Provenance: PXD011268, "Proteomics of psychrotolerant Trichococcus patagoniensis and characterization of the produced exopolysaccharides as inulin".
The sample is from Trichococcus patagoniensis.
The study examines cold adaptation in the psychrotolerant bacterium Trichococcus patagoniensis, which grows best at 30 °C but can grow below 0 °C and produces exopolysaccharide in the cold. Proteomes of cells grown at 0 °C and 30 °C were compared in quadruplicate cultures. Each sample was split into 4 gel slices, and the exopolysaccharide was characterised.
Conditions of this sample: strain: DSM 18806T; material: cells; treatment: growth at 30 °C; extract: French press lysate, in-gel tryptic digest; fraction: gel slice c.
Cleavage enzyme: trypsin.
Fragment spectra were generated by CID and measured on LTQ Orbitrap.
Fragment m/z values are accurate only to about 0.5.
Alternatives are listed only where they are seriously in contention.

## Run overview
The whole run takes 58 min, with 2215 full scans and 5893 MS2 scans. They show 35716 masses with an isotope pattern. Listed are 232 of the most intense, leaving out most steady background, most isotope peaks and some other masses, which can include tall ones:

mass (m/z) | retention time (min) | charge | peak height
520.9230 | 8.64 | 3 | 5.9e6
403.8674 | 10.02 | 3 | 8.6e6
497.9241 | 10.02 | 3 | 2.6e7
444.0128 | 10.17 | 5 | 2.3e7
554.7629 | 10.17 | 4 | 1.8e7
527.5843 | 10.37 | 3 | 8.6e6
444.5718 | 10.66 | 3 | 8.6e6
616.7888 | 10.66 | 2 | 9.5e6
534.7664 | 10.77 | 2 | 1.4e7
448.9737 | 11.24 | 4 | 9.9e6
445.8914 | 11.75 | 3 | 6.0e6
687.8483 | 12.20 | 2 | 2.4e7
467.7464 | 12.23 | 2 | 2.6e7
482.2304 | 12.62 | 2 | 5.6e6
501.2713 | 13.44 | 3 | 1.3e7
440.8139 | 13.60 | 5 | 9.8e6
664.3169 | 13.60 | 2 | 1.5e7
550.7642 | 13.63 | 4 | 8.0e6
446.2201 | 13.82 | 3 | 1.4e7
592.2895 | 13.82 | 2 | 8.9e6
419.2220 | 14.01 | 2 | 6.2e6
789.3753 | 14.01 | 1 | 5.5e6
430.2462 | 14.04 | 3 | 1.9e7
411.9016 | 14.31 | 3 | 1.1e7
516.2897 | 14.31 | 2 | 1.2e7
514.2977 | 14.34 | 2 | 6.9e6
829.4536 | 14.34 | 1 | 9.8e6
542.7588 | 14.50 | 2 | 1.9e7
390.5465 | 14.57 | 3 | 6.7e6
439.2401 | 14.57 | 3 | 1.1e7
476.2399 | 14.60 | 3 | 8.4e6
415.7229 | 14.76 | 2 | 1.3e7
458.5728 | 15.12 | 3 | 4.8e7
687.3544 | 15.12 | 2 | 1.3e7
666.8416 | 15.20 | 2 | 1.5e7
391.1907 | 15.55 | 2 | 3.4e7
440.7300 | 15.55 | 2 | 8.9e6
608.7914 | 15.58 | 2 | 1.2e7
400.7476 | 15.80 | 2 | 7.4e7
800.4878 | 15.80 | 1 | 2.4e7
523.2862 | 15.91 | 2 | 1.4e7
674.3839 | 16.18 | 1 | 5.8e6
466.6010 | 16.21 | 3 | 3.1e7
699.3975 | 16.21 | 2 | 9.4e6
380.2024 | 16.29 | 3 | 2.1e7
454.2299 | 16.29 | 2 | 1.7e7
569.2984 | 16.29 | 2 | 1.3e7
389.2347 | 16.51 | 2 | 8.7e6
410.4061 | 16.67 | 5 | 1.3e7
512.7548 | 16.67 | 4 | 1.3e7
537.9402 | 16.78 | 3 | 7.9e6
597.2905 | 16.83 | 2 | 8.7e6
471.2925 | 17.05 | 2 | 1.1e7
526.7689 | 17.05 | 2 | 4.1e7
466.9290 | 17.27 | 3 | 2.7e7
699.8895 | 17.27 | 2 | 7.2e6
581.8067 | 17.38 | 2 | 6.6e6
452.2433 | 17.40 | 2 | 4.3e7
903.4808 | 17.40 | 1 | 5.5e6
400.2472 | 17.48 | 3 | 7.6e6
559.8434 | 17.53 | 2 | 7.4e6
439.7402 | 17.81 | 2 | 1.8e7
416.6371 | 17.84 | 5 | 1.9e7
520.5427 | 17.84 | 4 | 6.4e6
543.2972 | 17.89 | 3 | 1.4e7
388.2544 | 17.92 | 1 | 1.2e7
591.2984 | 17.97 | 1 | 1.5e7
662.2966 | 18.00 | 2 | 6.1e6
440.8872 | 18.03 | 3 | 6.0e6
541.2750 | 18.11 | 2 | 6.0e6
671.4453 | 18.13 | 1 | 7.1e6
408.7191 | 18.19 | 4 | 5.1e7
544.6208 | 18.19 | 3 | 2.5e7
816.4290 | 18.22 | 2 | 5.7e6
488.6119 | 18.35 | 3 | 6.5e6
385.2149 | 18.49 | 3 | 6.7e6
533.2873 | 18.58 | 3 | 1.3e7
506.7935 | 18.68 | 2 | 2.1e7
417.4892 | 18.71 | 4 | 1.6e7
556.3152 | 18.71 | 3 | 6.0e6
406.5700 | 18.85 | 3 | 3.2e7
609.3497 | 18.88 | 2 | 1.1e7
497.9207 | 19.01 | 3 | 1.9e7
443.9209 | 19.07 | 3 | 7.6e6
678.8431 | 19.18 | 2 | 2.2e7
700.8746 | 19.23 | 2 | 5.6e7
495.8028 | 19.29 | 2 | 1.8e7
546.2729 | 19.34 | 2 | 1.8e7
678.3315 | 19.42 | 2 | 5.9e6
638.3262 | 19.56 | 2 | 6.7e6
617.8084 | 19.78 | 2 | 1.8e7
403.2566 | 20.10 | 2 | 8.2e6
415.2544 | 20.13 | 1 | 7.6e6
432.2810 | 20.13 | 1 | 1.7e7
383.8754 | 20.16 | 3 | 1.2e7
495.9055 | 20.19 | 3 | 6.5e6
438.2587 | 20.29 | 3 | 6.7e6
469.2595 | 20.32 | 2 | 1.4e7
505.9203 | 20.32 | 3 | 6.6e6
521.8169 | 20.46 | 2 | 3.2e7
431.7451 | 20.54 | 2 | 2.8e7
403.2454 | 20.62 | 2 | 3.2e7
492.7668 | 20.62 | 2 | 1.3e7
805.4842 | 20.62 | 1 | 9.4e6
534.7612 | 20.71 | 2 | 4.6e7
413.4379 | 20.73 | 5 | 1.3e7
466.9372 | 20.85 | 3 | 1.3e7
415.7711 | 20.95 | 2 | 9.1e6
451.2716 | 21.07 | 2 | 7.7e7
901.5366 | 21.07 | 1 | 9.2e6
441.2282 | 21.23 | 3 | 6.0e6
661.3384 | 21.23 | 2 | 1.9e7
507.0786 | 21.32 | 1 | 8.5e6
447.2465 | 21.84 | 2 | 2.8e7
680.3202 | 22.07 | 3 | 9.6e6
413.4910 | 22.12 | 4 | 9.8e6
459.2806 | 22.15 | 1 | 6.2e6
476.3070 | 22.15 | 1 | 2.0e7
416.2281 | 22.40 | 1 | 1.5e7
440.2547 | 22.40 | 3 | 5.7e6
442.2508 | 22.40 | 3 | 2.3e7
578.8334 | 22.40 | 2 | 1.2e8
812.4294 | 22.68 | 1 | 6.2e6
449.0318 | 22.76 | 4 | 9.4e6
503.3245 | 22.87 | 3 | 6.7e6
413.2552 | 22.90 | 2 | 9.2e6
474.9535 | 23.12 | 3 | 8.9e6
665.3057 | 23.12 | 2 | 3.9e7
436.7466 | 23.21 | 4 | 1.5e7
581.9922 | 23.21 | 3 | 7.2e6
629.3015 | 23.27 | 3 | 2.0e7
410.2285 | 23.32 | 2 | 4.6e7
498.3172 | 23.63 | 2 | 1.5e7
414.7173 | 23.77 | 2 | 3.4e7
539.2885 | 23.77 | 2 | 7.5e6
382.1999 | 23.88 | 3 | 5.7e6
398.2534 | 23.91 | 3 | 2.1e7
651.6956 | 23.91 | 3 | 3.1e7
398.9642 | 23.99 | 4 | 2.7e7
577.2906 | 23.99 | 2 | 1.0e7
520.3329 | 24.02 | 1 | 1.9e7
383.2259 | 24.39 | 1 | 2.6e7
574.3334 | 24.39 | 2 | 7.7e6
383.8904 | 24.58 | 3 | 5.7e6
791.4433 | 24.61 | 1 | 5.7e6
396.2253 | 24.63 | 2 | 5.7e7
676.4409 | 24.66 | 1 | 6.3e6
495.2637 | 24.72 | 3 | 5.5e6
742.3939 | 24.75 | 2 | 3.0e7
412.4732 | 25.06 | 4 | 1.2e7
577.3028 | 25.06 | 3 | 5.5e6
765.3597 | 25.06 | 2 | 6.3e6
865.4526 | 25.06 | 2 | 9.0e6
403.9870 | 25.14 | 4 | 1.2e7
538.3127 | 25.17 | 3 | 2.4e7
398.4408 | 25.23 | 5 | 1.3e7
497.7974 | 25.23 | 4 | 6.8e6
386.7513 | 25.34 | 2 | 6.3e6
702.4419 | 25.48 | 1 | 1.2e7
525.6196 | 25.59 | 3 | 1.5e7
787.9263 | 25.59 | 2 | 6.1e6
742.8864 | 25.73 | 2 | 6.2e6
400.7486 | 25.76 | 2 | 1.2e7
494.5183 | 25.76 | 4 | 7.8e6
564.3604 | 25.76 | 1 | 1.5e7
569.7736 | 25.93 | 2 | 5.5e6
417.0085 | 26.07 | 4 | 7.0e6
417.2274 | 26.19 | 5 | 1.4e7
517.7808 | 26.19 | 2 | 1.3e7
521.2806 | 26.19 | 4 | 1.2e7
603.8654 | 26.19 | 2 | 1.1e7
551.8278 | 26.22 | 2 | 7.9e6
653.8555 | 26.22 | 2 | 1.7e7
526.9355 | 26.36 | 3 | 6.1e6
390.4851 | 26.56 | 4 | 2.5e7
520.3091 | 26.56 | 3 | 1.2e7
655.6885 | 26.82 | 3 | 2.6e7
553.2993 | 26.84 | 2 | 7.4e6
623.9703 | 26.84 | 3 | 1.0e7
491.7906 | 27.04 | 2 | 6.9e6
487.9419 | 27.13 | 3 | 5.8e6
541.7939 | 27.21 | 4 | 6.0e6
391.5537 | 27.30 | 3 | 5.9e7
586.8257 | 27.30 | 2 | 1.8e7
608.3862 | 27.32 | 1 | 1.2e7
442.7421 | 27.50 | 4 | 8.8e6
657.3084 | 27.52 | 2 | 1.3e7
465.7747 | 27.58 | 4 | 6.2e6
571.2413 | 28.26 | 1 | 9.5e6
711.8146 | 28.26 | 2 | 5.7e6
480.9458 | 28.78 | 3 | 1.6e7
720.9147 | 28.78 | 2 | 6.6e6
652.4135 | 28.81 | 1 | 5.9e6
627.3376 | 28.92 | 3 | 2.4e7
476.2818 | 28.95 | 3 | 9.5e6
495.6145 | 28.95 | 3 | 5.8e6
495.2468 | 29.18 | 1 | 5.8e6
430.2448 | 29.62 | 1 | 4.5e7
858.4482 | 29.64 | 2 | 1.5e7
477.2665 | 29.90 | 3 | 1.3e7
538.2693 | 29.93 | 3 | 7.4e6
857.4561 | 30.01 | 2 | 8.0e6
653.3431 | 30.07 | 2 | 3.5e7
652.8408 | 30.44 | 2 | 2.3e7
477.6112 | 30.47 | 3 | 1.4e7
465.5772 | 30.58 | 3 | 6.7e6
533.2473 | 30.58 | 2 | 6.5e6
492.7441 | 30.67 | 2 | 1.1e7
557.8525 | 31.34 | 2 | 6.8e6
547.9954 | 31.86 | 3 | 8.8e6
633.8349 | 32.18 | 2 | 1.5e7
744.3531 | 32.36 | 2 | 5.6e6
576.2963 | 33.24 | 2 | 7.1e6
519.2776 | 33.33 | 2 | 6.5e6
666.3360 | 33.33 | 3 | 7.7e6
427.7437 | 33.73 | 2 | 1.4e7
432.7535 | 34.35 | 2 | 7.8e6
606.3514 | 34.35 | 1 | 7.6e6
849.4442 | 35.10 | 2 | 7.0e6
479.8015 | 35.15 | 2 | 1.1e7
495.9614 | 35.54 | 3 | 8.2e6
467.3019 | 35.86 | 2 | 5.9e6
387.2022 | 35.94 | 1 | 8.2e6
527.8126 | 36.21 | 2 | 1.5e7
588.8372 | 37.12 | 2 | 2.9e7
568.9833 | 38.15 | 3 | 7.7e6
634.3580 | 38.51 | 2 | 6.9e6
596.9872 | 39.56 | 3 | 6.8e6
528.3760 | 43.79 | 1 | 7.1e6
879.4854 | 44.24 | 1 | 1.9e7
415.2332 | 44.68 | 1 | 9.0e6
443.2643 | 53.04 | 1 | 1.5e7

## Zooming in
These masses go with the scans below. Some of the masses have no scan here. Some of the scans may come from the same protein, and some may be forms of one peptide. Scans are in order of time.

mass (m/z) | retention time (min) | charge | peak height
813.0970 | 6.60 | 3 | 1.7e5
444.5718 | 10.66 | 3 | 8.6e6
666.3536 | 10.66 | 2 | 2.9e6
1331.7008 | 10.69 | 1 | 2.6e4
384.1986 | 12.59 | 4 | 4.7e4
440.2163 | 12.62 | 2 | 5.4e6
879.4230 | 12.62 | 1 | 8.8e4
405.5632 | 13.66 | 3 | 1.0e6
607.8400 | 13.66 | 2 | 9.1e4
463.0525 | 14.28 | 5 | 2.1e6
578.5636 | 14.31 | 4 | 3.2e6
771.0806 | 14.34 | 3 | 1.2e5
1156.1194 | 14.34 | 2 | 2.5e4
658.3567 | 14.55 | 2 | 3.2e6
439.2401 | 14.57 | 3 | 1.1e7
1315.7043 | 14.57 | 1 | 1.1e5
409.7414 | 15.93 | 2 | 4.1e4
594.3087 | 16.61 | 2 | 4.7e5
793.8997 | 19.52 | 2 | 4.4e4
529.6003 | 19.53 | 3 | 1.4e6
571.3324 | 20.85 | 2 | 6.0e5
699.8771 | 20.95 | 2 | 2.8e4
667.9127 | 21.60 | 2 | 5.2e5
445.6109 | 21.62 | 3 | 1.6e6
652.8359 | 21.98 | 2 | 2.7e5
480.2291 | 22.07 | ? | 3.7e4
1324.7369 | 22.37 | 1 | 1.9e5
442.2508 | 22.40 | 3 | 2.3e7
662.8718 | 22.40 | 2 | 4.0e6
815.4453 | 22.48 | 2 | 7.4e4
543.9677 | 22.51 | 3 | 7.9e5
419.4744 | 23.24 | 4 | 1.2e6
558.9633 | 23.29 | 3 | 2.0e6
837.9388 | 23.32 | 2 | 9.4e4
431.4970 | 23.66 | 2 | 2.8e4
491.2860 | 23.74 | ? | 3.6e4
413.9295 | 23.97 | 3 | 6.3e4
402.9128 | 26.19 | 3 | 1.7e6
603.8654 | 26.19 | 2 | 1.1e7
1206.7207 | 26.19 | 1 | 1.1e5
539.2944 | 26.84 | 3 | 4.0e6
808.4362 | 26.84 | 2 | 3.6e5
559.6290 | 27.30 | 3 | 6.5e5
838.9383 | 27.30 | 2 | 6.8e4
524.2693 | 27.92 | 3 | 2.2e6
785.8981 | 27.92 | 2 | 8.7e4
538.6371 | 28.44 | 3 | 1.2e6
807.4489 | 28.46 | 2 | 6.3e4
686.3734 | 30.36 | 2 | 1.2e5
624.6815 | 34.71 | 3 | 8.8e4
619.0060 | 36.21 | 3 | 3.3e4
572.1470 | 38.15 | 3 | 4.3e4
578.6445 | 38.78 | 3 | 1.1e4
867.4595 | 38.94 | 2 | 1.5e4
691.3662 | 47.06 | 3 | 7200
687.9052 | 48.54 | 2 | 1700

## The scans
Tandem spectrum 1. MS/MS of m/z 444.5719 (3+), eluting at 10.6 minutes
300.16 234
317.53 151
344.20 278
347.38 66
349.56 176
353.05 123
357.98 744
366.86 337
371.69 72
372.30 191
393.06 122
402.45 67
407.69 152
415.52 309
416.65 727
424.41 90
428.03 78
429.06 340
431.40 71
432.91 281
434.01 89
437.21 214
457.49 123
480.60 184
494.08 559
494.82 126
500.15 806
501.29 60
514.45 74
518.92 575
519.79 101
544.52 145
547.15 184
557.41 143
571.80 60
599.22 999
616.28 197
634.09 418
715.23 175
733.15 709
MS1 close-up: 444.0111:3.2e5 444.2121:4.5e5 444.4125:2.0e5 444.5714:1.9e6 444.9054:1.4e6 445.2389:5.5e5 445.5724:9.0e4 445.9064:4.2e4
Peak labels: 372.30 is y3 +QPK, 500.15 is y4 +Q, 599.22 is y5 +V, 300.16 is y5++, 349.56 is y6++ +V, 393.06 is y7++ +S, 429.06 is y8++ +A, 547.15 is b5, 634.09 is b6 +S, 317.53 is b6++, 733.15 is b7 +V, 366.86 is b7++, 416.65 is b8++ +V, 480.60 is b9++ +Q, 544.52 is b10++ +Q, 715.23 is b7-H2O, 407.69 is b8-H2O++, 501.29 is y4 isotope
Suggested sequence: KM(ox)EAASVVQQPK - 99%
Protein: PTS system mannose-specific EIIAB component (C8U37_10881, A0A2T5IL11)

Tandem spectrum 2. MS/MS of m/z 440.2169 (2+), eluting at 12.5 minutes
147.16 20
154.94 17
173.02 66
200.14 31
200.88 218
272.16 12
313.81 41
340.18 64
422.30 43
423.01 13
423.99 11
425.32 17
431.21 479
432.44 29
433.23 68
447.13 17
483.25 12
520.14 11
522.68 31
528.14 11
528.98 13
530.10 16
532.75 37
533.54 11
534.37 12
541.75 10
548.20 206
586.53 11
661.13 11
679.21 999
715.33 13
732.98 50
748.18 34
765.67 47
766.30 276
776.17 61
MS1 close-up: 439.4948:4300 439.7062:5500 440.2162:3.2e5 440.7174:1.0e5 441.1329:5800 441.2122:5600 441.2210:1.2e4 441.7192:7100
Peak labels: 147.16 is y1 +K, 433.23 is y4 +SAQ, 548.20 is y5 +D, 679.21 is y6 +M, 340.18 is y6++, 766.30 is y7 +S, 200.88 is b2 +LS, 447.13 is b4 +MD, 748.18 is y7-H2O, 173.02 is a2, 431.21 is precursor-H2O++
Suggested sequence: LSMDSAQK - 99%
Protein: PTS system mannose-specific EIIAB component (C8U37_10881, A0A2T5IL11)

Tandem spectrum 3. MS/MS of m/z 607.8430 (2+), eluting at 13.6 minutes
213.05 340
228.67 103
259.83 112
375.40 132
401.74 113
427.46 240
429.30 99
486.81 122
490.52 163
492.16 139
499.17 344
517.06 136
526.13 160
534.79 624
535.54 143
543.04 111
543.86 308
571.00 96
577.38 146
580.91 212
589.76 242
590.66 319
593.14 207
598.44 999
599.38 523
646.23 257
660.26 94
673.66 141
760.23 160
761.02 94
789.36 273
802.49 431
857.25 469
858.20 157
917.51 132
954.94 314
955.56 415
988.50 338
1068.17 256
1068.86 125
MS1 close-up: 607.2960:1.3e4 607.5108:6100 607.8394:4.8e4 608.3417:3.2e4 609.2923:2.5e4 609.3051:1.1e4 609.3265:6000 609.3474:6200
Peak labels: 375.40 is y3 +DIK, 802.49 is y8, 401.74 is y8++, 917.51 is y9 +D, 988.50 is y10 +A, 598.44 is b6, 955.56 is b10, 534.79 is b11++ +I
Suggested sequence: ILADANGKGDIK - 99%
Protein: 33 kDa chaperonin (hslO, A0A2T5IPB4)

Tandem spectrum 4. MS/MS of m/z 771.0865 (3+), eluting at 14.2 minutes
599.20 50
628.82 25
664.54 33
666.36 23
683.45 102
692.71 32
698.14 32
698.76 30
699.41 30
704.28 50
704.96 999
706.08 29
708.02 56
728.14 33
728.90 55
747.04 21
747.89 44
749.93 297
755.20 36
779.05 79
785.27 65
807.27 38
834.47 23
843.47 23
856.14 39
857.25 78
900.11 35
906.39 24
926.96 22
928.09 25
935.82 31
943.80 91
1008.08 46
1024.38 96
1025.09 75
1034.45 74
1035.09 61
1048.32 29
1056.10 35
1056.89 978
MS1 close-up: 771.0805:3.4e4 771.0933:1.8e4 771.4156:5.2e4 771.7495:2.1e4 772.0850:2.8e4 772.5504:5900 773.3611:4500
Peak labels: 599.20 is y5, 785.27 is y7 +SV, 943.80 is y17++, 1056.89 is y19++ +PE, 704.96 is y19+++, 755.20 is b7
Suggested sequence: AKPESLEPKKM(ox)EAASVVQQPK - 99%
Protein: PTS system mannose-specific EIIAB component (C8U37_10881, A0A2T5IL11)

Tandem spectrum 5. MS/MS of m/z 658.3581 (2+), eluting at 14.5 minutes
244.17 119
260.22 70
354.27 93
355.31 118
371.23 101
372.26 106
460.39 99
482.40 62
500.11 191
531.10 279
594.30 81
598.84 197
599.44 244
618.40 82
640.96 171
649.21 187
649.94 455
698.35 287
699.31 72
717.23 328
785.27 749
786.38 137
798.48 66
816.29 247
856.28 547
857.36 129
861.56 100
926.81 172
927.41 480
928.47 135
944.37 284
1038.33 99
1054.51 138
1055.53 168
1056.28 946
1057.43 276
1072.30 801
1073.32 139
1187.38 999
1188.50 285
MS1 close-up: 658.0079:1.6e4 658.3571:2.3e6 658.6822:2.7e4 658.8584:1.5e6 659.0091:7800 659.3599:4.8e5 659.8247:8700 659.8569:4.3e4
Relative to scan 1, this peptide measures about 15.99 Da lighter. Recurring here: scan 1's y3 and y4. Moved by the same mass: scan 1's b5 to 531.10, b7 to 717.23.
Peak labels: 244.17 is y2 +PK, 372.26 is y3 +Q, 500.11 is y4 +Q, 698.35 is y6 +VV, 785.27 is y7 +S, 856.28 is y8 +A, 927.41 is y9 +A, 1056.28 is y10 +E, 1187.38 is y11 +M, 594.30 is y11++, 260.22 is b2 +KM, 531.10 is b5 +EAA, 717.23 is b7 +SV, 816.29 is b8 +V, 944.37 is b9 +Q, 1072.30 is b10 +Q, 1038.33 is y10-H2O, 649.21 is precursor-H2O++, 786.38 is y7 isotope, 857.36 is y8 isotope, 928.47 is y9 isotope, 1057.43 is y10 isotope, 1073.32 is b10 isotope, 1188.50 is y11 isotope
Suggested sequence: KMEAASVVQQPK - 99%
Protein: PTS system mannose-specific EIIAB component (C8U37_10881, A0A2T5IL11)

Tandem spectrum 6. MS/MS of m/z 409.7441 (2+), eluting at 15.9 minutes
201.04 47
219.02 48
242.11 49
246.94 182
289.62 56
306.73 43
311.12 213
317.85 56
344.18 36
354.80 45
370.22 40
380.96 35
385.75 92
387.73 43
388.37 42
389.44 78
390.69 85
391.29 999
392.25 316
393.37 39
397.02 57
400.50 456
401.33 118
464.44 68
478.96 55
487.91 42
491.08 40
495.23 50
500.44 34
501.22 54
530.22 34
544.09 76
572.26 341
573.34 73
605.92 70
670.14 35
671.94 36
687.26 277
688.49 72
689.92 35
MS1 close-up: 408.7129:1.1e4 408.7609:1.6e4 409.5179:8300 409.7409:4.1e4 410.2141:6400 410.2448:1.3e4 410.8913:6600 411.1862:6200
Peak labels: 501.22 is y4, 572.26 is y5 +A, 687.26 is y6 +D, 246.94 is b2 +MD, 544.09 is b5 +ALL, 370.22 is y3-H2O, 219.02 is a2, 400.50 is precursor-H2O++, 573.34 is y5 isotope
Suggested sequence: MDALLKK - 99%
Protein: PTS system mannose-specific EIIAB component (C8U37_10881, A0A2T5IL11)

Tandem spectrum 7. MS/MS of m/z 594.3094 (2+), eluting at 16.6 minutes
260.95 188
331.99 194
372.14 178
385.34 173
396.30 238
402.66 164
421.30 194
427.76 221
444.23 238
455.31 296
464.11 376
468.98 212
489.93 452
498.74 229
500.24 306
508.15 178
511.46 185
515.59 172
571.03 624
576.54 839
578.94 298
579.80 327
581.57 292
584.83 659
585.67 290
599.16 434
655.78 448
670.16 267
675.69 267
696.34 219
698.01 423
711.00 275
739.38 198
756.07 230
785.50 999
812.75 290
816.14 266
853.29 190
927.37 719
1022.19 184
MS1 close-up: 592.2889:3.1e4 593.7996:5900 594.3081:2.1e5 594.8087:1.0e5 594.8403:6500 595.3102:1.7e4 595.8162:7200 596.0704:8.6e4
Relative to scan 5, the neutral mass is about 128.10 Da lighter. The peaks in common include that scan's y3, y4, y6, y7 and y9. Shifted by that mass: that scan's b9 to 816.14 (b8 here).
Peak labels: 372.14 is y3 +QPK, 500.24 is y4 +Q, 599.16 is y5 +V, 698.01 is y6 +V, 785.50 is y7 +S, 927.37 is y9 +AA, 464.11 is y9++, 260.95 is b2 +ME, 331.99 is b3 +A, 489.93 is b5 +AS, 816.14 is b8 +VVQ, 571.03 is b6-H2O, 670.16 is b7-H2O, 584.83 is precursor-H2O++
Suggested sequence: MEAASVVQQPK - 99%
Protein: PTS system mannose-specific EIIAB component (C8U37_10881, A0A2T5IL11)

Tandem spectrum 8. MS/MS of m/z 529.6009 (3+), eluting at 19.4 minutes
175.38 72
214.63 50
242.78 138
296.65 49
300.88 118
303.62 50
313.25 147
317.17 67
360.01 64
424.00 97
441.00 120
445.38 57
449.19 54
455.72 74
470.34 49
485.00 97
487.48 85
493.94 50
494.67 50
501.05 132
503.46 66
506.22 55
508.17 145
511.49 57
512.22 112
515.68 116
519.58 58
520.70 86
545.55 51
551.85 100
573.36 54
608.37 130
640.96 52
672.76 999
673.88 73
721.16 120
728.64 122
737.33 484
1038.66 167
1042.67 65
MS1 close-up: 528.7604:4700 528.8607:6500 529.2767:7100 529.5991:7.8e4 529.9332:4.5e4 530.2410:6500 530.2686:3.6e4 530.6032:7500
Peak labels: 445.38 is y9++, 494.67 is y10++ +V, 551.85 is y11++ +N, 608.37 is y12++ +L, 672.76 is y13++ +E, 449.19 is y13+++, 737.33 is y14++ +E, 721.16 is b14++
Suggested sequence: IEELNVGSM(ox)AHSVGK - 99%
Protein: PTS system mannose-specific EIIAB component (C8U37_10881, A0A2T5IL11)

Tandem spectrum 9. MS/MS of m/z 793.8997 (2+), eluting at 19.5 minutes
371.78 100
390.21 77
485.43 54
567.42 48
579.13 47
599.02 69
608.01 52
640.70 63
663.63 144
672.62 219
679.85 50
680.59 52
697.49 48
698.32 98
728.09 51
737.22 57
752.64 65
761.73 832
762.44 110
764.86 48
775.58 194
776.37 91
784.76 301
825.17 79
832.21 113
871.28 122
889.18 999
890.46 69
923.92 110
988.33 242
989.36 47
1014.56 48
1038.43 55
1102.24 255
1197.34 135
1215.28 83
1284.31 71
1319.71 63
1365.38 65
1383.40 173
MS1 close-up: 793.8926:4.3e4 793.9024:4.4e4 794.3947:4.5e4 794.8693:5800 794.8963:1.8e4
Peak labels: 390.21 is y4, 832.21 is y8, 889.18 is y9 +G, 988.33 is y10 +V, 1102.24 is y11 +N, 1215.28 is y12 +L, 608.01 is y12++, 672.62 is y13++ +E, 371.78 is b3 +IEE, 698.32 is b6 +LNV, 1197.34 is b11, 1284.31 is b12 +S, 1383.40 is b13 +V, 871.28 is y9-H2O, 663.63 is y13-H2O++, 825.17 is b8-NH3, 1365.38 is b13-H2O, 784.76 is precursor-H2O++
Suggested sequence: IEELNVGSM(ox)AHSVGK - 99%
Protein: PTS system mannose-specific EIIAB component (C8U37_10881, A0A2T5IL11)

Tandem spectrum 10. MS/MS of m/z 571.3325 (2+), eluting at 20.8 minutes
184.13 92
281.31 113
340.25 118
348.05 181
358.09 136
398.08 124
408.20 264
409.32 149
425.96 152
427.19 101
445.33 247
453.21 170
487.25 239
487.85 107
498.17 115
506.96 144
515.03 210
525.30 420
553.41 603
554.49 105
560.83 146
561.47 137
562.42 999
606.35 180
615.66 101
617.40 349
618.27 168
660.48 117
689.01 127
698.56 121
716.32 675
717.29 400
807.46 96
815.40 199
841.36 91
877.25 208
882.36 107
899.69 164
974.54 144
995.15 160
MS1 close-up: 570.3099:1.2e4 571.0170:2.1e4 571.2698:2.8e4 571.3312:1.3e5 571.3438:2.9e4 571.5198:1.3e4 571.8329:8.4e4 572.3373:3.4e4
Peak labels: 445.33 is y4, 617.40 is y6 +GD, 716.32 is y7 +V, 815.40 is y8 +V, 487.25 is y10++ +GT, 425.96 is b5, 525.30 is b6 +V, 882.36 is b10, 398.08 is a5, 408.20 is b5-H2O or y8++, 562.42 is precursor-H2O++, 618.27 is y6 isotope, 717.29 is y7 isotope
Suggested sequence: PAGTVVGDGKIK - 99%
Protein: PTS system mannose-specific EIIAB component (C8U37_10881, A0A2T5IL11)

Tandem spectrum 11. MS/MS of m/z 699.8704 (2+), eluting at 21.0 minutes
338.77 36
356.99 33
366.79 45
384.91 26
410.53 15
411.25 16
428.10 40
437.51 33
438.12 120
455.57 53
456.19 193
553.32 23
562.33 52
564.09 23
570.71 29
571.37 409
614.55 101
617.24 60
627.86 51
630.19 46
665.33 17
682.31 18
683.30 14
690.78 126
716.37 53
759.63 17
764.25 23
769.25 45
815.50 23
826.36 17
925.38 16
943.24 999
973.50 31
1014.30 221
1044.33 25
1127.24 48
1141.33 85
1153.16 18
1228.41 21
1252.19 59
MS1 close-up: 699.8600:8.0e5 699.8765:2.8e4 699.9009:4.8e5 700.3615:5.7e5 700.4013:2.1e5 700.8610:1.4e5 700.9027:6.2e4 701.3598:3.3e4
Peak labels: 630.19 is y6, 943.24 is y9 +PSE, 1014.30 is y10 +A, 1127.24 is y11 +L, 564.09 is y11++, 1228.41 is y12 +T, 614.55 is y12++, 384.91 is b4, 456.19 is b5 +A, 553.32 is b6 +P, 769.25 is b8 +SE, 826.36 is b9 +G, 438.12 is b5-H2O, 356.99 is a4, 428.10 is a5, 690.78 is precursor-H2O++
Suggested sequence: AVTLAPSEGPDDVK - 90%
Protein: PTS system mannose-specific EIIAB component (C8U37_10881, A0A2T5IL11)

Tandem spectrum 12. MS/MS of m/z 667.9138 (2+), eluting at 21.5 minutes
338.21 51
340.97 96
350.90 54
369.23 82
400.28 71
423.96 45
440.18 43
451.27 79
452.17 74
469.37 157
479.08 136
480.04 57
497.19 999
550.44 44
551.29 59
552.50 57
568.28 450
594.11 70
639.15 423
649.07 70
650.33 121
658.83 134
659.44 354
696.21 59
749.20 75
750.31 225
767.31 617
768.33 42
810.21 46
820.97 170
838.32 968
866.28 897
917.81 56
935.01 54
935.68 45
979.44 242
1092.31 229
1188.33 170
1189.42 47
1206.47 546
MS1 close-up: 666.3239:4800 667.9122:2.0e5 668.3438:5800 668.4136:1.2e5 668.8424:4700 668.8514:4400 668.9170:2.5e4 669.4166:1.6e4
Peak labels: 400.28 is y4, 497.19 is y5 +P, 639.15 is y7 +AA, 767.31 is y8 +Q, 866.28 is y9 +V, 979.44 is y10 +I, 1092.31 is y11 +L, 1206.47 is y12 +N, 469.37 is b4, 696.21 is b6 +VQ, 838.32 is b8 +AA, 1188.33 is b12, 479.08 is y5-H2O, 338.21 is b3-H2O, 451.27 is b4-H2O, 568.28 is y6 or b5, 750.31 is b7-NH3 or y8-NH3, 658.83 is precursor-H2O++, 768.33 is y8 isotope, 1189.42 is b12 isotope
Suggested sequence: KNLIVQAAPPGVK - 99%
Protein: PTS system mannose-specific EIIAB component (C8U37_10881, A0A2T5IL11)

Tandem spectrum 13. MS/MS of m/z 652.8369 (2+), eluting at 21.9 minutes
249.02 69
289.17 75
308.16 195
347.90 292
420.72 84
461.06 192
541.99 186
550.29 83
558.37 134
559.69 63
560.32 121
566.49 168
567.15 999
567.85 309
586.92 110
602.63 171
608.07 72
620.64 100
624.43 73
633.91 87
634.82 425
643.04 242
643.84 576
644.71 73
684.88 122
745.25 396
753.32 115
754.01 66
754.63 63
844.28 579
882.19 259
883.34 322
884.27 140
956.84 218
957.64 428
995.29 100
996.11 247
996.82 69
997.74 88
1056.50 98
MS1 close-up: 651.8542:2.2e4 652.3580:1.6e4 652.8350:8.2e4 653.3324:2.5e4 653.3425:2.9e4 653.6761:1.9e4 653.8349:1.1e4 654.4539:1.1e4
Peak labels: 289.17 is y3 +GGR, 745.25 is y8, 844.28 is y9 +V, 957.64 is y10 +I, 1056.50 is y11 +V, 249.02 is b2 +M(ox)T, 347.90 is b3 +V, 461.06 is b4 +I, 560.32 is b5 +V, 643.84 is precursor-H2O++
Suggested sequence: M(ox)TVIVNGDGLGGR - 90%
Protein: 33 kDa chaperonin (hslO, A0A2T5IPB4)

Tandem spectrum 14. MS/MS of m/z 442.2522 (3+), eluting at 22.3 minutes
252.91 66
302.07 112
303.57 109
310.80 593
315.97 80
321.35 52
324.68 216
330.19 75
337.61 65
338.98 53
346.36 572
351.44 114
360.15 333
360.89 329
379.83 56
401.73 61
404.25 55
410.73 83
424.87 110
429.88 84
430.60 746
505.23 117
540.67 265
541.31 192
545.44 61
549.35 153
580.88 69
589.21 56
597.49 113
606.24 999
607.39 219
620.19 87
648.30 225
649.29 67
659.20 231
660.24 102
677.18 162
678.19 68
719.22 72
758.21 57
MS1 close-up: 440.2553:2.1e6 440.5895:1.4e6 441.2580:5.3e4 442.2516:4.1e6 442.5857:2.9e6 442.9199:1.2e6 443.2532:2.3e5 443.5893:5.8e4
Peak labels: 404.25 is y3 +WAK, 505.23 is y4 +T, 606.24 is y5 +T, 303.57 is y5++, 677.18 is y6 +A, 549.35 is b5, 648.30 is b6 +V, 324.68 is b6++, 719.22 is b7 +A, 360.15 is b7++, 410.73 is b8++ +T, 589.21 is y5-NH3, 330.19 is y6-H2O++, 379.83 is y7-H2O++, 540.67 is y10-H2O++, 597.49 is y11-H2O++, 401.73 is b8-H2O++, 580.88 is b11-H2O++, 607.39 is y5 isotope, 649.29 is b6 isotope, 678.19 is y6 isotope
Suggested sequence: LLHGQVATTWAK - 90%
Protein: PTS system mannose-specific EIIAB component (C8U37_10881, A0A2T5IL11)

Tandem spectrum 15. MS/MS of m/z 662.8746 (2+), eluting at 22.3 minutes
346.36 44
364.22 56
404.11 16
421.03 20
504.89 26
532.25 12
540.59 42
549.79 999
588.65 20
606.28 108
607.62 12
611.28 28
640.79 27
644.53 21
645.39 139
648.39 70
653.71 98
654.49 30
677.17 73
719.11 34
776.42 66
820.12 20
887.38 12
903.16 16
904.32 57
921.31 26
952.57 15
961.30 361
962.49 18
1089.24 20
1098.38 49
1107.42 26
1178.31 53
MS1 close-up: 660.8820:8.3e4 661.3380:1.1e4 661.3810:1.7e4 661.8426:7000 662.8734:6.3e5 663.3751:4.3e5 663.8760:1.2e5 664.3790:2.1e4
Same neutral mass as scan 14, at another charge and at about the same time. The peaks in common include scan 14's b6, b7, y4 and y6.
Peak labels: 504.89 is y4, 677.17 is y6 +AT, 776.42 is y7 +V, 961.30 is y9 +GQ, 1098.38 is y10 +H, 549.79 is y10++, 364.22 is b3 +LLH, 421.03 is b4 +G, 648.39 is b6 +QV, 719.11 is b7 +A, 820.12 is b8 +T, 921.31 is b9 +T, 1107.42 is b10 +W, 1178.31 is b11 +A, 540.59 is y10-H2O++, 606.28 is y5 or y11++, 653.71 is precursor-H2O++, 962.49 is y9 isotope
Suggested sequence: LLHGQVATTWAK - 99%
Protein: PTS system mannose-specific EIIAB component (C8U37_10881, A0A2T5IL11)

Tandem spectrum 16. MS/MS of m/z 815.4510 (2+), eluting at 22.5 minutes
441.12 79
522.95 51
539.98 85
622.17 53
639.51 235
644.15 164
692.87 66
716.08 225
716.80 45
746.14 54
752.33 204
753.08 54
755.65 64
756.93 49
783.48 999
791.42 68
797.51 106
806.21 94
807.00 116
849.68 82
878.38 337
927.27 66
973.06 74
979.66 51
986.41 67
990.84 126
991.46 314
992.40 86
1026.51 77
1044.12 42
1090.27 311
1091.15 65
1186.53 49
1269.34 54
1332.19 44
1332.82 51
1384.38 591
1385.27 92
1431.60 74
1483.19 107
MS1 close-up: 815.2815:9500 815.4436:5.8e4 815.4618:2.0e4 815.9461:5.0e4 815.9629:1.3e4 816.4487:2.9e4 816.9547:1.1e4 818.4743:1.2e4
Peak labels: 644.15 is y6, 878.38 is y8 +SM(ox), 991.46 is y9 +L, 1090.27 is y10 +V, 1431.60 is y13 +VNK, 716.08 is y13++, 539.98 is b5, 639.51 is b6 +V, 752.33 is b7 +L, 986.41 is b9 +SM(ox), 1269.34 is b12 +GPE, 1384.38 is b13 +D, 692.87 is b13++, 756.93 is y14-H2O++, 622.17 is b6-NH3, 1026.51 is b10-NH3, 806.21 is precursor-H2O++, 992.40 is y9 isotope, 1091.15 is y10 isotope, 1385.27 is b13 isotope
Suggested sequence: VVVNKVLSM(ox)GPEDVK - 99%
Protein: PTS system mannose-specific EIIAB component (C8U37_10881, A0A2T5IL11)

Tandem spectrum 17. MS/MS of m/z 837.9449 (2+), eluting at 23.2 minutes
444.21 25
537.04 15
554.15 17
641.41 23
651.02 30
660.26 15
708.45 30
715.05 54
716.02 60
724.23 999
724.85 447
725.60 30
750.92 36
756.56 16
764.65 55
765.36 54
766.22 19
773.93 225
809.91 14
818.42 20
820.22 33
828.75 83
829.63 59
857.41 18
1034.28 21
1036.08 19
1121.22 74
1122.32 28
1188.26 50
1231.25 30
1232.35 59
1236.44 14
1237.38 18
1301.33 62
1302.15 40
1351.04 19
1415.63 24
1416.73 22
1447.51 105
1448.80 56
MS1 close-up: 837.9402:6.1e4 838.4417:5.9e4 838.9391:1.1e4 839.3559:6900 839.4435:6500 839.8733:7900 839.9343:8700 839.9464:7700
Peak labels: 444.21 is y4, 818.42 is y7 +KMD, 1034.28 is y9 +SE, 1121.22 is y10 +S, 1447.51 is y13 +PND, 724.23 is y13++, 773.93 is y14++ +V, 554.15 is b5, 1231.25 is b11, 1415.63 is b13 +AL, 537.04 is b5-NH3, 828.75 is precursor-H2O++, 1122.32 is y10 isotope, 1416.73 is b13 isotope
Suggested sequence: KVPNDSSEKMDALLK - 99%
Protein: PTS system mannose-specific EIIAB component (C8U37_10881, A0A2T5IL11)

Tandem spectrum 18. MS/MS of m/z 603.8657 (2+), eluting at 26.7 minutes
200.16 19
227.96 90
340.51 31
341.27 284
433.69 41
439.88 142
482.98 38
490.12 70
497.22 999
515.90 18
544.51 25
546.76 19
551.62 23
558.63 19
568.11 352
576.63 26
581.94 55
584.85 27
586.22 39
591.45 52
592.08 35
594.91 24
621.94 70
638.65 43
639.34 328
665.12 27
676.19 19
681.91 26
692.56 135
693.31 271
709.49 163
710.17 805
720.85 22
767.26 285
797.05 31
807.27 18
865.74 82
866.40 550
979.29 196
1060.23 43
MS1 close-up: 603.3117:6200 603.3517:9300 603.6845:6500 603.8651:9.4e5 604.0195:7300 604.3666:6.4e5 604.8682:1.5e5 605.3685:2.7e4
Relative to scan 12, this peptide measures about 128.10 Da lighter. The peaks in common include that scan's y5, y7, y8, y9 and y10. Moved by the same mass: scan 12's b4 to 341.27 (b3 here), b8 to 710.17 (b7 here).
Peak labels: 497.22 is y5, 639.34 is y7 +AA, 767.26 is y8 +Q, 866.40 is y9 +V, 433.69 is y9++, 979.29 is y10 +I, 490.12 is y10++, 227.96 is b2 +NL, 341.27 is b3 +I, 439.88 is b4 +V, 710.17 is b7 +QAA, 807.27 is b8 +P, 693.31 is b7-NH3, 568.11 is y6 or b5, 594.91 is precursor-H2O++
Suggested sequence: NLIVQAAPPGVK - 99%
Protein: PTS system mannose-specific EIIAB component (C8U37_10881, A0A2T5IL11)

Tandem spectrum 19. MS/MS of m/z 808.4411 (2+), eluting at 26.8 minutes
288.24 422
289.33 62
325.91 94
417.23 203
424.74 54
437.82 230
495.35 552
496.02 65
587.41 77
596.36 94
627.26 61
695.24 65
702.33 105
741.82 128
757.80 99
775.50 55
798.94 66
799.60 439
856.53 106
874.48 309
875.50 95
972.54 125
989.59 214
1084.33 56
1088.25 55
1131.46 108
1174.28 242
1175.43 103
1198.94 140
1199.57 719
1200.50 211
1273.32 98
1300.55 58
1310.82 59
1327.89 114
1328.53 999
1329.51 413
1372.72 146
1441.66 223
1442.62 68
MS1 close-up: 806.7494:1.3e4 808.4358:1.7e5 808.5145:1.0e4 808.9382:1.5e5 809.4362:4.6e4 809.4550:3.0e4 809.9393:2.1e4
Peak labels: 288.24 is y2 +LR, 417.23 is y3 +E, 775.50 is y6 +SRD, 874.48 is y7 +V, 437.82 is y7++, 989.59 is y8 +D, 495.35 is y8++, 596.36 is y10++ +SD, 695.24 is y12++ +VV, 627.26 is b6, 1199.57 is b11, 1328.53 is b12 +E, 1441.66 is b13 +L, 856.53 is y7-H2O, 972.54 is y8-NH3, 587.41 is y10-H2O++, 1372.72 is y12-NH3, 1310.82 is b12-H2O, 1300.55 is a12, 799.60 is precursor-H2O++, 875.50 is y7 isotope, 1200.50 is b11 isotope, 1329.51 is b12 isotope, 1442.62 is b13 isotope
Suggested sequence: IIVVSDDVSRDELR - 99%
Protein: PTS system mannose-specific EIIAB component (C8U37_10881, A0A2T5IL11)

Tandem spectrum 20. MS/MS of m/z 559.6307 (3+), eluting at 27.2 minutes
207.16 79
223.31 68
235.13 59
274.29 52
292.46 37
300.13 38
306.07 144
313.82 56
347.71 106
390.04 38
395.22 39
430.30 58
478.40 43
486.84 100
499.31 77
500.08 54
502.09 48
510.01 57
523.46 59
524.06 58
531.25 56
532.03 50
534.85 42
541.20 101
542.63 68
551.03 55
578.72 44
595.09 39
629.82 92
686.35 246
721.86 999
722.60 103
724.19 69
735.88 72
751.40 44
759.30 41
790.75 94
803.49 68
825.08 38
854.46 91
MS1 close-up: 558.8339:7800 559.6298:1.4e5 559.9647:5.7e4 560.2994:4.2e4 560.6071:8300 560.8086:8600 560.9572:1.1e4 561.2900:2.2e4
Peak labels: 629.82 is y12++, 686.35 is y13++ +I, 721.86 is y14++ +A, 803.49 is y15++ +Y, 235.13 is b2 +AY, 306.07 is b3 +A, 510.01 is b11++, 207.16 is a2
Suggested sequence: AYAIDATAAVAEAQRR - 90%
Protein: 33 kDa chaperonin (hslO, A0A2T5IPB4)

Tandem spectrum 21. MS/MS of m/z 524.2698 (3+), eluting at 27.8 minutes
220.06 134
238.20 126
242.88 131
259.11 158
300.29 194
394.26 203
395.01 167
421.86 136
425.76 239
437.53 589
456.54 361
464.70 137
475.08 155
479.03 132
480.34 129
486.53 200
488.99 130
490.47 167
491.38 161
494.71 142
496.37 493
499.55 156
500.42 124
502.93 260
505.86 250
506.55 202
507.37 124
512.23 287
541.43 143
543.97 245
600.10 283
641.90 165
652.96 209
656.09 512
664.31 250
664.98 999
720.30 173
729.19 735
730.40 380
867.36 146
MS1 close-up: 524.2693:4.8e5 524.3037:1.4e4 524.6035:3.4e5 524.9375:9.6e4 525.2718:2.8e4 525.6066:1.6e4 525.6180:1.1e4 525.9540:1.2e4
Relative to scan 8, the neutral mass is about 15.99 Da lighter. Shifted by that mass, divided by the ion's charge: scan 8's y9++ to 437.53, y11++ to 543.97, y13++ to 664.98.
Peak labels: 437.53 is y9++, 543.97 is y11++ +NV, 664.98 is y13++ +EL, 421.86 is b8++, 729.19 is y7 or y14++
Suggested sequence: IEELNVGSMAHSVGK - 90%
Protein: PTS system mannose-specific EIIAB component (C8U37_10881, A0A2T5IL11)

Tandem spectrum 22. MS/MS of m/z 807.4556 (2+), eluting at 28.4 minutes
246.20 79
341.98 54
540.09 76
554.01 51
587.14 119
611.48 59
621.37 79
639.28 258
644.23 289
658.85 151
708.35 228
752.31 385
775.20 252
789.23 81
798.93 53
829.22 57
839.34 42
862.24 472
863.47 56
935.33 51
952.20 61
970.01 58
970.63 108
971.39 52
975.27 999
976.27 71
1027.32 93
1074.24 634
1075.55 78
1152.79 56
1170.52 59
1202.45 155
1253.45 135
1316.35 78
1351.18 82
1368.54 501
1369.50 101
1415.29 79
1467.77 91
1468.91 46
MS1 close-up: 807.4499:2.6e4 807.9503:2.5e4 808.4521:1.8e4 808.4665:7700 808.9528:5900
Compared with scan 16, the neutral mass is about 15.99 Da lighter. The peaks in common include scan 16's b5, b6, b7 and y6. Shifted by that mass: scan 16's b9 to 970.63, b12 to 1253.45, b13 to 1368.54, y8 to 862.24, y9 to 975.27.
Peak labels: 246.20 is y2 +VK, 587.14 is y5 +PED, 644.23 is y6 +G, 775.20 is y7 +M, 862.24 is y8 +S, 975.27 is y9 +L, 1074.24 is y10 +V, 1202.45 is y11 +K, 1316.35 is y12 +N, 658.85 is y12++, 708.35 is y13++ +V, 540.09 is b5, 639.28 is b6 +V, 752.31 is b7 +L, 839.34 is b8 +S, 970.63 is b9 +M, 1027.32 is b10 +G, 1253.45 is b12 +PE, 1368.54 is b13 +D, 1467.77 is b14 +V, 621.37 is b6-H2O, 952.20 is b9-H2O, 976.27 is y9 isotope, 1369.50 is b13 isotope, 1468.91 is b14 isotope
Suggested sequence: VVVNKVLSMGPEDVK - 99%
Protein: PTS system mannose-specific EIIAB component (C8U37_10881, A0A2T5IL11)

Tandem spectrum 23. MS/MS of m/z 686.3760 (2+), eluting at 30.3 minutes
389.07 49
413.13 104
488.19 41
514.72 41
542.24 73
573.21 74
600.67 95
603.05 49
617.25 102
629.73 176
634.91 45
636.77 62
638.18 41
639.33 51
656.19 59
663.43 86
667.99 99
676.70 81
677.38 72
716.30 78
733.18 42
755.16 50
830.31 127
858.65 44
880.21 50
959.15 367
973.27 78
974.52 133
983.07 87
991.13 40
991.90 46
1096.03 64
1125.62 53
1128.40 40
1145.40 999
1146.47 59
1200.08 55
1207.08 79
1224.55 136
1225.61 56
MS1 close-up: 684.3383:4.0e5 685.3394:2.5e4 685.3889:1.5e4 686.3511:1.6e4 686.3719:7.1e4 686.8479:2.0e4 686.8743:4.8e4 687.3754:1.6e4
Peak labels: 389.07 is y3 +LEK, 488.19 is y4 +V, 617.25 is y5 +E, 716.30 is y6 +V, 830.31 is y7 +N, 959.15 is y8 +E, 1145.40 is y10 +GE, 573.21 is y10++, 629.73 is y11++ +L, 413.13 is b4, 542.24 is b5 +E, 656.19 is b6 +N, 755.16 is b7 +V, 1128.40 is y10-NH3, 638.18 is b6-H2O, 639.33 is b6-NH3, 677.38 is precursor-H2O++, 1146.47 is y10 isotope
Suggested sequence: ILGEENVEVLEK - 99%
Protein: 33 kDa chaperonin (hslO, A0A2T5IPB4)

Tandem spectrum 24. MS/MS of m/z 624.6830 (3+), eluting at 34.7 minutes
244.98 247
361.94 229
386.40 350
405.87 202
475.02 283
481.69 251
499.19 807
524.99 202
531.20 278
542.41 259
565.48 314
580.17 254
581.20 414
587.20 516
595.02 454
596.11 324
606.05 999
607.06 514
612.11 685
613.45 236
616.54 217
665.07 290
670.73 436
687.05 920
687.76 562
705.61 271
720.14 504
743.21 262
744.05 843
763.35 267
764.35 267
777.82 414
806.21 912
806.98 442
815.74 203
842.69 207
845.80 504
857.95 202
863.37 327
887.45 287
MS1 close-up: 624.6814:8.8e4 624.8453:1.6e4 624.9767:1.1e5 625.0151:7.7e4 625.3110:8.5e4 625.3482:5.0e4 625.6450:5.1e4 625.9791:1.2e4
Peak labels: 499.19 is y5, 612.11 is y6 +I, 705.61 is y14++, 763.35 is y15++ +D, 587.20 is y17+++ +SM(ox), 531.20 is b10++, 687.76 is b13++ +AQI, 744.05 is b14++ +L, 863.37 is b17++ +PAA
Suggested sequence: LSM(ox)DSAQKIAAQILPAAK - 90%
Protein: PTS system mannose-specific EIIAB component (C8U37_10881, A0A2T5IL11)

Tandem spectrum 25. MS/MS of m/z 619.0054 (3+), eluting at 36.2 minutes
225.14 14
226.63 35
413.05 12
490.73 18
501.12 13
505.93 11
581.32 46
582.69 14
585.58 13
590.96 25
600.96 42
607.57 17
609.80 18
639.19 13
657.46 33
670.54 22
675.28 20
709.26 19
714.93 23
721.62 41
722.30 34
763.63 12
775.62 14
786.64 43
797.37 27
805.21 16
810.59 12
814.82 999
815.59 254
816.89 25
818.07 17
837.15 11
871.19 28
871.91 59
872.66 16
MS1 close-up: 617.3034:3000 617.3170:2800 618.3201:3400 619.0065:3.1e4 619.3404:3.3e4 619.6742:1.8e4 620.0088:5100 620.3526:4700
Peak labels: 657.46 is y11++, 786.64 is y13++ +EE, 814.82 is y14++ +G
Suggested sequence: ILGEENVEVLEKMPVR - 90%
Protein: 33 kDa chaperonin (hslO, A0A2T5IPB4)

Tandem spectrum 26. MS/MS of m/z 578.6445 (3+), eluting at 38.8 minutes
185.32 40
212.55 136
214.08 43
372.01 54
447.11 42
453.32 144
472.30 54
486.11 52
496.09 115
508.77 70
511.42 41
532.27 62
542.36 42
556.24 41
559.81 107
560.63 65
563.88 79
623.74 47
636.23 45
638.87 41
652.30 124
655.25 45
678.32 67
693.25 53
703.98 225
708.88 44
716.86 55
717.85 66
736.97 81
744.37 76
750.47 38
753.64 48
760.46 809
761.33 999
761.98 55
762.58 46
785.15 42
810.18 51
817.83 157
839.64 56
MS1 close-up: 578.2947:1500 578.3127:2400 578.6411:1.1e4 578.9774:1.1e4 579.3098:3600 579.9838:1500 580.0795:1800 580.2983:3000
Peak labels: 678.32 is y6, 453.32 is y8++ +VK, 623.74 is y11++ +PED, 652.30 is y12++ +G, 717.85 is y13++ +M, 761.33 is y14++ +S, 817.83 is y15++ +L
Suggested sequence: VLSMGPEDVKAFEALK - 99%
Protein: PTS system mannose-specific EIIAB component (C8U37_10881, A0A2T5IL11)

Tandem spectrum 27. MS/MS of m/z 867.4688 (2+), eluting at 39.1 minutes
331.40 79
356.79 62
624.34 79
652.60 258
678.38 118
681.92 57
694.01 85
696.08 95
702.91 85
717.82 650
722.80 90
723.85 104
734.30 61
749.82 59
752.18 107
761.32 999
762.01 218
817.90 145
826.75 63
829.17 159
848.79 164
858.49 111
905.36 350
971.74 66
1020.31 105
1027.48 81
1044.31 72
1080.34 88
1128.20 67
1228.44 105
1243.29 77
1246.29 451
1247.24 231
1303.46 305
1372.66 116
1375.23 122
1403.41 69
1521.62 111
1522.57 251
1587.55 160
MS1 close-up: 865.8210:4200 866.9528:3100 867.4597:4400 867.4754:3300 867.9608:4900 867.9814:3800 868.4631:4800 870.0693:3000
Same neutral mass as scan 26, in a different charge state and at about the same time. Shared peaks include that scan's y6, y12++, y13++, y14++ and y15++.
Peak labels: 678.38 is y6, 905.36 is y8 +VK, 1020.31 is y9 +D, 1246.29 is y11 +PE, 1303.46 is y12 +G, 652.60 is y12++, 717.82 is y13++ +M, 1521.62 is y14 +S, 761.32 is y14++, 817.90 is y15++ +L, 829.17 is b8, 1403.41 is b13, 1587.55 is b15 +AL, 1228.44 is y11-H2O, 752.18 is y14-H2O++, 696.08 is b7-H2O, 858.49 is precursor-H2O++, 1247.24 is y11 isotope
Suggested sequence: VLSMGPEDVKAFEALK - 99%
Protein: PTS system mannose-specific EIIAB component (C8U37_10881, A0A2T5IL11)

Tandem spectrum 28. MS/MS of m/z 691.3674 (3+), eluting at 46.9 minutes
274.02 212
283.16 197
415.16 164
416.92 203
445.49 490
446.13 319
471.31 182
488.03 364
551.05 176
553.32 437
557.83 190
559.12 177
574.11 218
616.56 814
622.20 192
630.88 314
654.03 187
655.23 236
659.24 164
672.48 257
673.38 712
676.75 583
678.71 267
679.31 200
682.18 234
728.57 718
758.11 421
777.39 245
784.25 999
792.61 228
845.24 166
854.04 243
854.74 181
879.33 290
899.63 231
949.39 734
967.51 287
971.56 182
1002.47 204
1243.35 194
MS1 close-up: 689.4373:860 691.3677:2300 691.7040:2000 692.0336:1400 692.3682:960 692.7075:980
Peak labels: 274.02 is y2 +VR, 488.03 is y4 +DV, 415.16 is y7++ +NVQ, 553.32 is y9++ +FE, 758.11 is y13++, 967.51 is b9, 557.83 is b10++ +F, 1243.35 is b11 +E, 622.20 is b11++, 679.31 is b12++ +N, 728.57 is b13++ +V, 792.61 is b14++ +Q, 899.63 is b16++ +DV, 949.39 is b17++ +V
Suggested sequence: FGNTHALLLFENVQDVVR - 99%
Protein: PTS system mannose-specific EIIAB component (C8U37_10881, A0A2T5IL11)

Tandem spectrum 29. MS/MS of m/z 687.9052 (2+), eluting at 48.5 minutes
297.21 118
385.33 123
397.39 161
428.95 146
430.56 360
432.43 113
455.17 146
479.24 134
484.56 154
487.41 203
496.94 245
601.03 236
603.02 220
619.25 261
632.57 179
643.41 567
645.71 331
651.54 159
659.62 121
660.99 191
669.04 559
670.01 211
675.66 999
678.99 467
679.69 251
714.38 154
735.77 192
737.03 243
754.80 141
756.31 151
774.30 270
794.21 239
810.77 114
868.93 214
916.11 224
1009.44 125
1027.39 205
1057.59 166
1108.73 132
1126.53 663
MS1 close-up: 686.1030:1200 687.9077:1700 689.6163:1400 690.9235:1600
Peak labels: 643.41 is y7, 756.31 is y8 +L, 1027.39 is y11 +GTL, 1126.53 is y12 +V, 619.25 is b6, 1009.44 is y11-H2O, 601.03 is b6-H2O, 678.99 is precursor-H2O++
Suggested sequence: TM(ox)VGTLLLAAAGLK - 90%
Protein: 33 kDa chaperonin (hslO, A0A2T5IPB4)

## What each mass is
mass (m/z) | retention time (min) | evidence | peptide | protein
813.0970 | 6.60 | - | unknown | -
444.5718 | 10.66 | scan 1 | KM(ox)EAASVVQQPK | PTS system mannose-specific EIIAB component (A0A2T5IL11)
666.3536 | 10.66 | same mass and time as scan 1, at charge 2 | KM(ox)EAASVVQQPK | PTS system mannose-specific EIIAB component (A0A2T5IL11)
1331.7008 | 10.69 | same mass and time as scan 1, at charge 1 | KM(ox)EAASVVQQPK | PTS system mannose-specific EIIAB component (A0A2T5IL11)
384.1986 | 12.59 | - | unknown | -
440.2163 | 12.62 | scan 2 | LSMDSAQK | PTS system mannose-specific EIIAB component (A0A2T5IL11)
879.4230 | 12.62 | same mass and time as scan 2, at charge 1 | LSMDSAQK | PTS system mannose-specific EIIAB component (A0A2T5IL11)
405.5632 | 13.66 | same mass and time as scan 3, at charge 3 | ILADANGKGDIK | hslO
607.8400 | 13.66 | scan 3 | ILADANGKGDIK | hslO
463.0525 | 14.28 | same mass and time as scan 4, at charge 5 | AKPESLEPKKM(ox)EAASVVQQPK | PTS system mannose-specific EIIAB component (A0A2T5IL11)
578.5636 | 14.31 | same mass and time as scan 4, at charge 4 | AKPESLEPKKM(ox)EAASVVQQPK | PTS system mannose-specific EIIAB component (A0A2T5IL11)
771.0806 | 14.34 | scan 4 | AKPESLEPKKM(ox)EAASVVQQPK | PTS system mannose-specific EIIAB component (A0A2T5IL11)
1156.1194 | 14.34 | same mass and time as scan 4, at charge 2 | AKPESLEPKKM(ox)EAASVVQQPK | PTS system mannose-specific EIIAB component (A0A2T5IL11)
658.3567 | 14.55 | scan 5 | KMEAASVVQQPK | PTS system mannose-specific EIIAB component (A0A2T5IL11)
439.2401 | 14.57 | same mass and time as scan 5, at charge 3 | KMEAASVVQQPK | PTS system mannose-specific EIIAB component (A0A2T5IL11)
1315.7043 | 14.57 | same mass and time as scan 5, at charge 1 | KMEAASVVQQPK | PTS system mannose-specific EIIAB component (A0A2T5IL11)
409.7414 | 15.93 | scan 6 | MDALLKK | PTS system mannose-specific EIIAB component (A0A2T5IL11)
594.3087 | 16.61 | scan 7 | MEAASVVQQPK | PTS system mannose-specific EIIAB component (A0A2T5IL11)
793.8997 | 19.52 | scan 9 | IEELNVGSM(ox)AHSVGK | PTS system mannose-specific EIIAB component (A0A2T5IL11)
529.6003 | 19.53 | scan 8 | IEELNVGSM(ox)AHSVGK | PTS system mannose-specific EIIAB component (A0A2T5IL11)
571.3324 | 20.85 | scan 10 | PAGTVVGDGKIK | PTS system mannose-specific EIIAB component (A0A2T5IL11)
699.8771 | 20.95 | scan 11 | AVTLAPSEGPDDVK | PTS system mannose-specific EIIAB component (A0A2T5IL11)
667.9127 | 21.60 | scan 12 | KNLIVQAAPPGVK | PTS system mannose-specific EIIAB component (A0A2T5IL11)
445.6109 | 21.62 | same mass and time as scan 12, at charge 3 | KNLIVQAAPPGVK | PTS system mannose-specific EIIAB component (A0A2T5IL11)
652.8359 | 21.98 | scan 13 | M(ox)TVIVNGDGLGGR | hslO
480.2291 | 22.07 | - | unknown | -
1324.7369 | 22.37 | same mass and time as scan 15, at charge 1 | LLHGQVATTWAK | PTS system mannose-specific EIIAB component (A0A2T5IL11)
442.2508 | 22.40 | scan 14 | LLHGQVATTWAK | PTS system mannose-specific EIIAB component (A0A2T5IL11)
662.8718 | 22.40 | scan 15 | LLHGQVATTWAK | PTS system mannose-specific EIIAB component (A0A2T5IL11)
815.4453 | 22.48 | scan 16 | VVVNKVLSM(ox)GPEDVK | PTS system mannose-specific EIIAB component (A0A2T5IL11)
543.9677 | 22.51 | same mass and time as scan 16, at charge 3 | VVVNKVLSM(ox)GPEDVK | PTS system mannose-specific EIIAB component (A0A2T5IL11)
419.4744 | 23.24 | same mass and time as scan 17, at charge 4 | KVPNDSSEKMDALLK | PTS system mannose-specific EIIAB component (A0A2T5IL11)
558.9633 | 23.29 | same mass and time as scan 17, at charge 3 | KVPNDSSEKMDALLK | PTS system mannose-specific EIIAB component (A0A2T5IL11)
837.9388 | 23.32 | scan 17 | KVPNDSSEKMDALLK | PTS system mannose-specific EIIAB component (A0A2T5IL11)
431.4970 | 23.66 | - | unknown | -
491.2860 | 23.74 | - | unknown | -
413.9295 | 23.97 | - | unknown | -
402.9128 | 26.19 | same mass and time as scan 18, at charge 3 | NLIVQAAPPGVK | PTS system mannose-specific EIIAB component (A0A2T5IL11)
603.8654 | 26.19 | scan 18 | NLIVQAAPPGVK | PTS system mannose-specific EIIAB component (A0A2T5IL11)
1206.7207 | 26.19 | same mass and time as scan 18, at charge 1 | NLIVQAAPPGVK | PTS system mannose-specific EIIAB component (A0A2T5IL11)
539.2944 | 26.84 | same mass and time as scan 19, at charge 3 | IIVVSDDVSRDELR | PTS system mannose-specific EIIAB component (A0A2T5IL11)
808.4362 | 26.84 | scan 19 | IIVVSDDVSRDELR | PTS system mannose-specific EIIAB component (A0A2T5IL11)
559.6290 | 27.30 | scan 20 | AYAIDATAAVAEAQRR | hslO
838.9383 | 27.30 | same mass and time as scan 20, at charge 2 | AYAIDATAAVAEAQRR | hslO
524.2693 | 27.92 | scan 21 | IEELNVGSMAHSVGK | PTS system mannose-specific EIIAB component (A0A2T5IL11)
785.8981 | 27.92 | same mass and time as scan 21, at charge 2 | IEELNVGSMAHSVGK | PTS system mannose-specific EIIAB component (A0A2T5IL11)
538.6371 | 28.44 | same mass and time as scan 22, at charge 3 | VVVNKVLSMGPEDVK | PTS system mannose-specific EIIAB component (A0A2T5IL11)
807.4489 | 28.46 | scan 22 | VVVNKVLSMGPEDVK | PTS system mannose-specific EIIAB component (A0A2T5IL11)
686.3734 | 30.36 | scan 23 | ILGEENVEVLEK | hslO
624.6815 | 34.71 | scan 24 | LSM(ox)DSAQKIAAQILPAAK | PTS system mannose-specific EIIAB component (A0A2T5IL11)
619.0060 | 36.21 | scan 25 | ILGEENVEVLEKMPVR | hslO
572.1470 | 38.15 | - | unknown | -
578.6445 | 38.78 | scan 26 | VLSMGPEDVKAFEALK | PTS system mannose-specific EIIAB component (A0A2T5IL11)
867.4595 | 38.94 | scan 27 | VLSMGPEDVKAFEALK | PTS system mannose-specific EIIAB component (A0A2T5IL11)
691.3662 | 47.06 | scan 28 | FGNTHALLLFENVQDVVR | PTS system mannose-specific EIIAB component (A0A2T5IL11)
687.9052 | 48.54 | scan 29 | TM(ox)VGTLLLAAAGLK | hslO

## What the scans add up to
- Scans 1, 2, 4, 5, 6, 7, 8, 9, 10, 11, 12, 14, 15, 16, 17, 18, 19, 21, 22, 24, 26, 27 and 28: 17 peptides of PTS system mannose-specific EIIAB component (C8U37_10881, A0A2T5IL11). These scans cover residues 32-45, 106-123, 128-148, 152-163, 173-184, 191-217, 235-252, 260-295 and 305-320 of its 328 residues.
- Scans 3, 13, 20, 23, 25 and 29: 6 peptides of 33 kDa chaperonin (hslO, A0A2T5IPB4). These scans cover residues 17-32, 46-59, 64-88 and 220-235 of its 300 residues.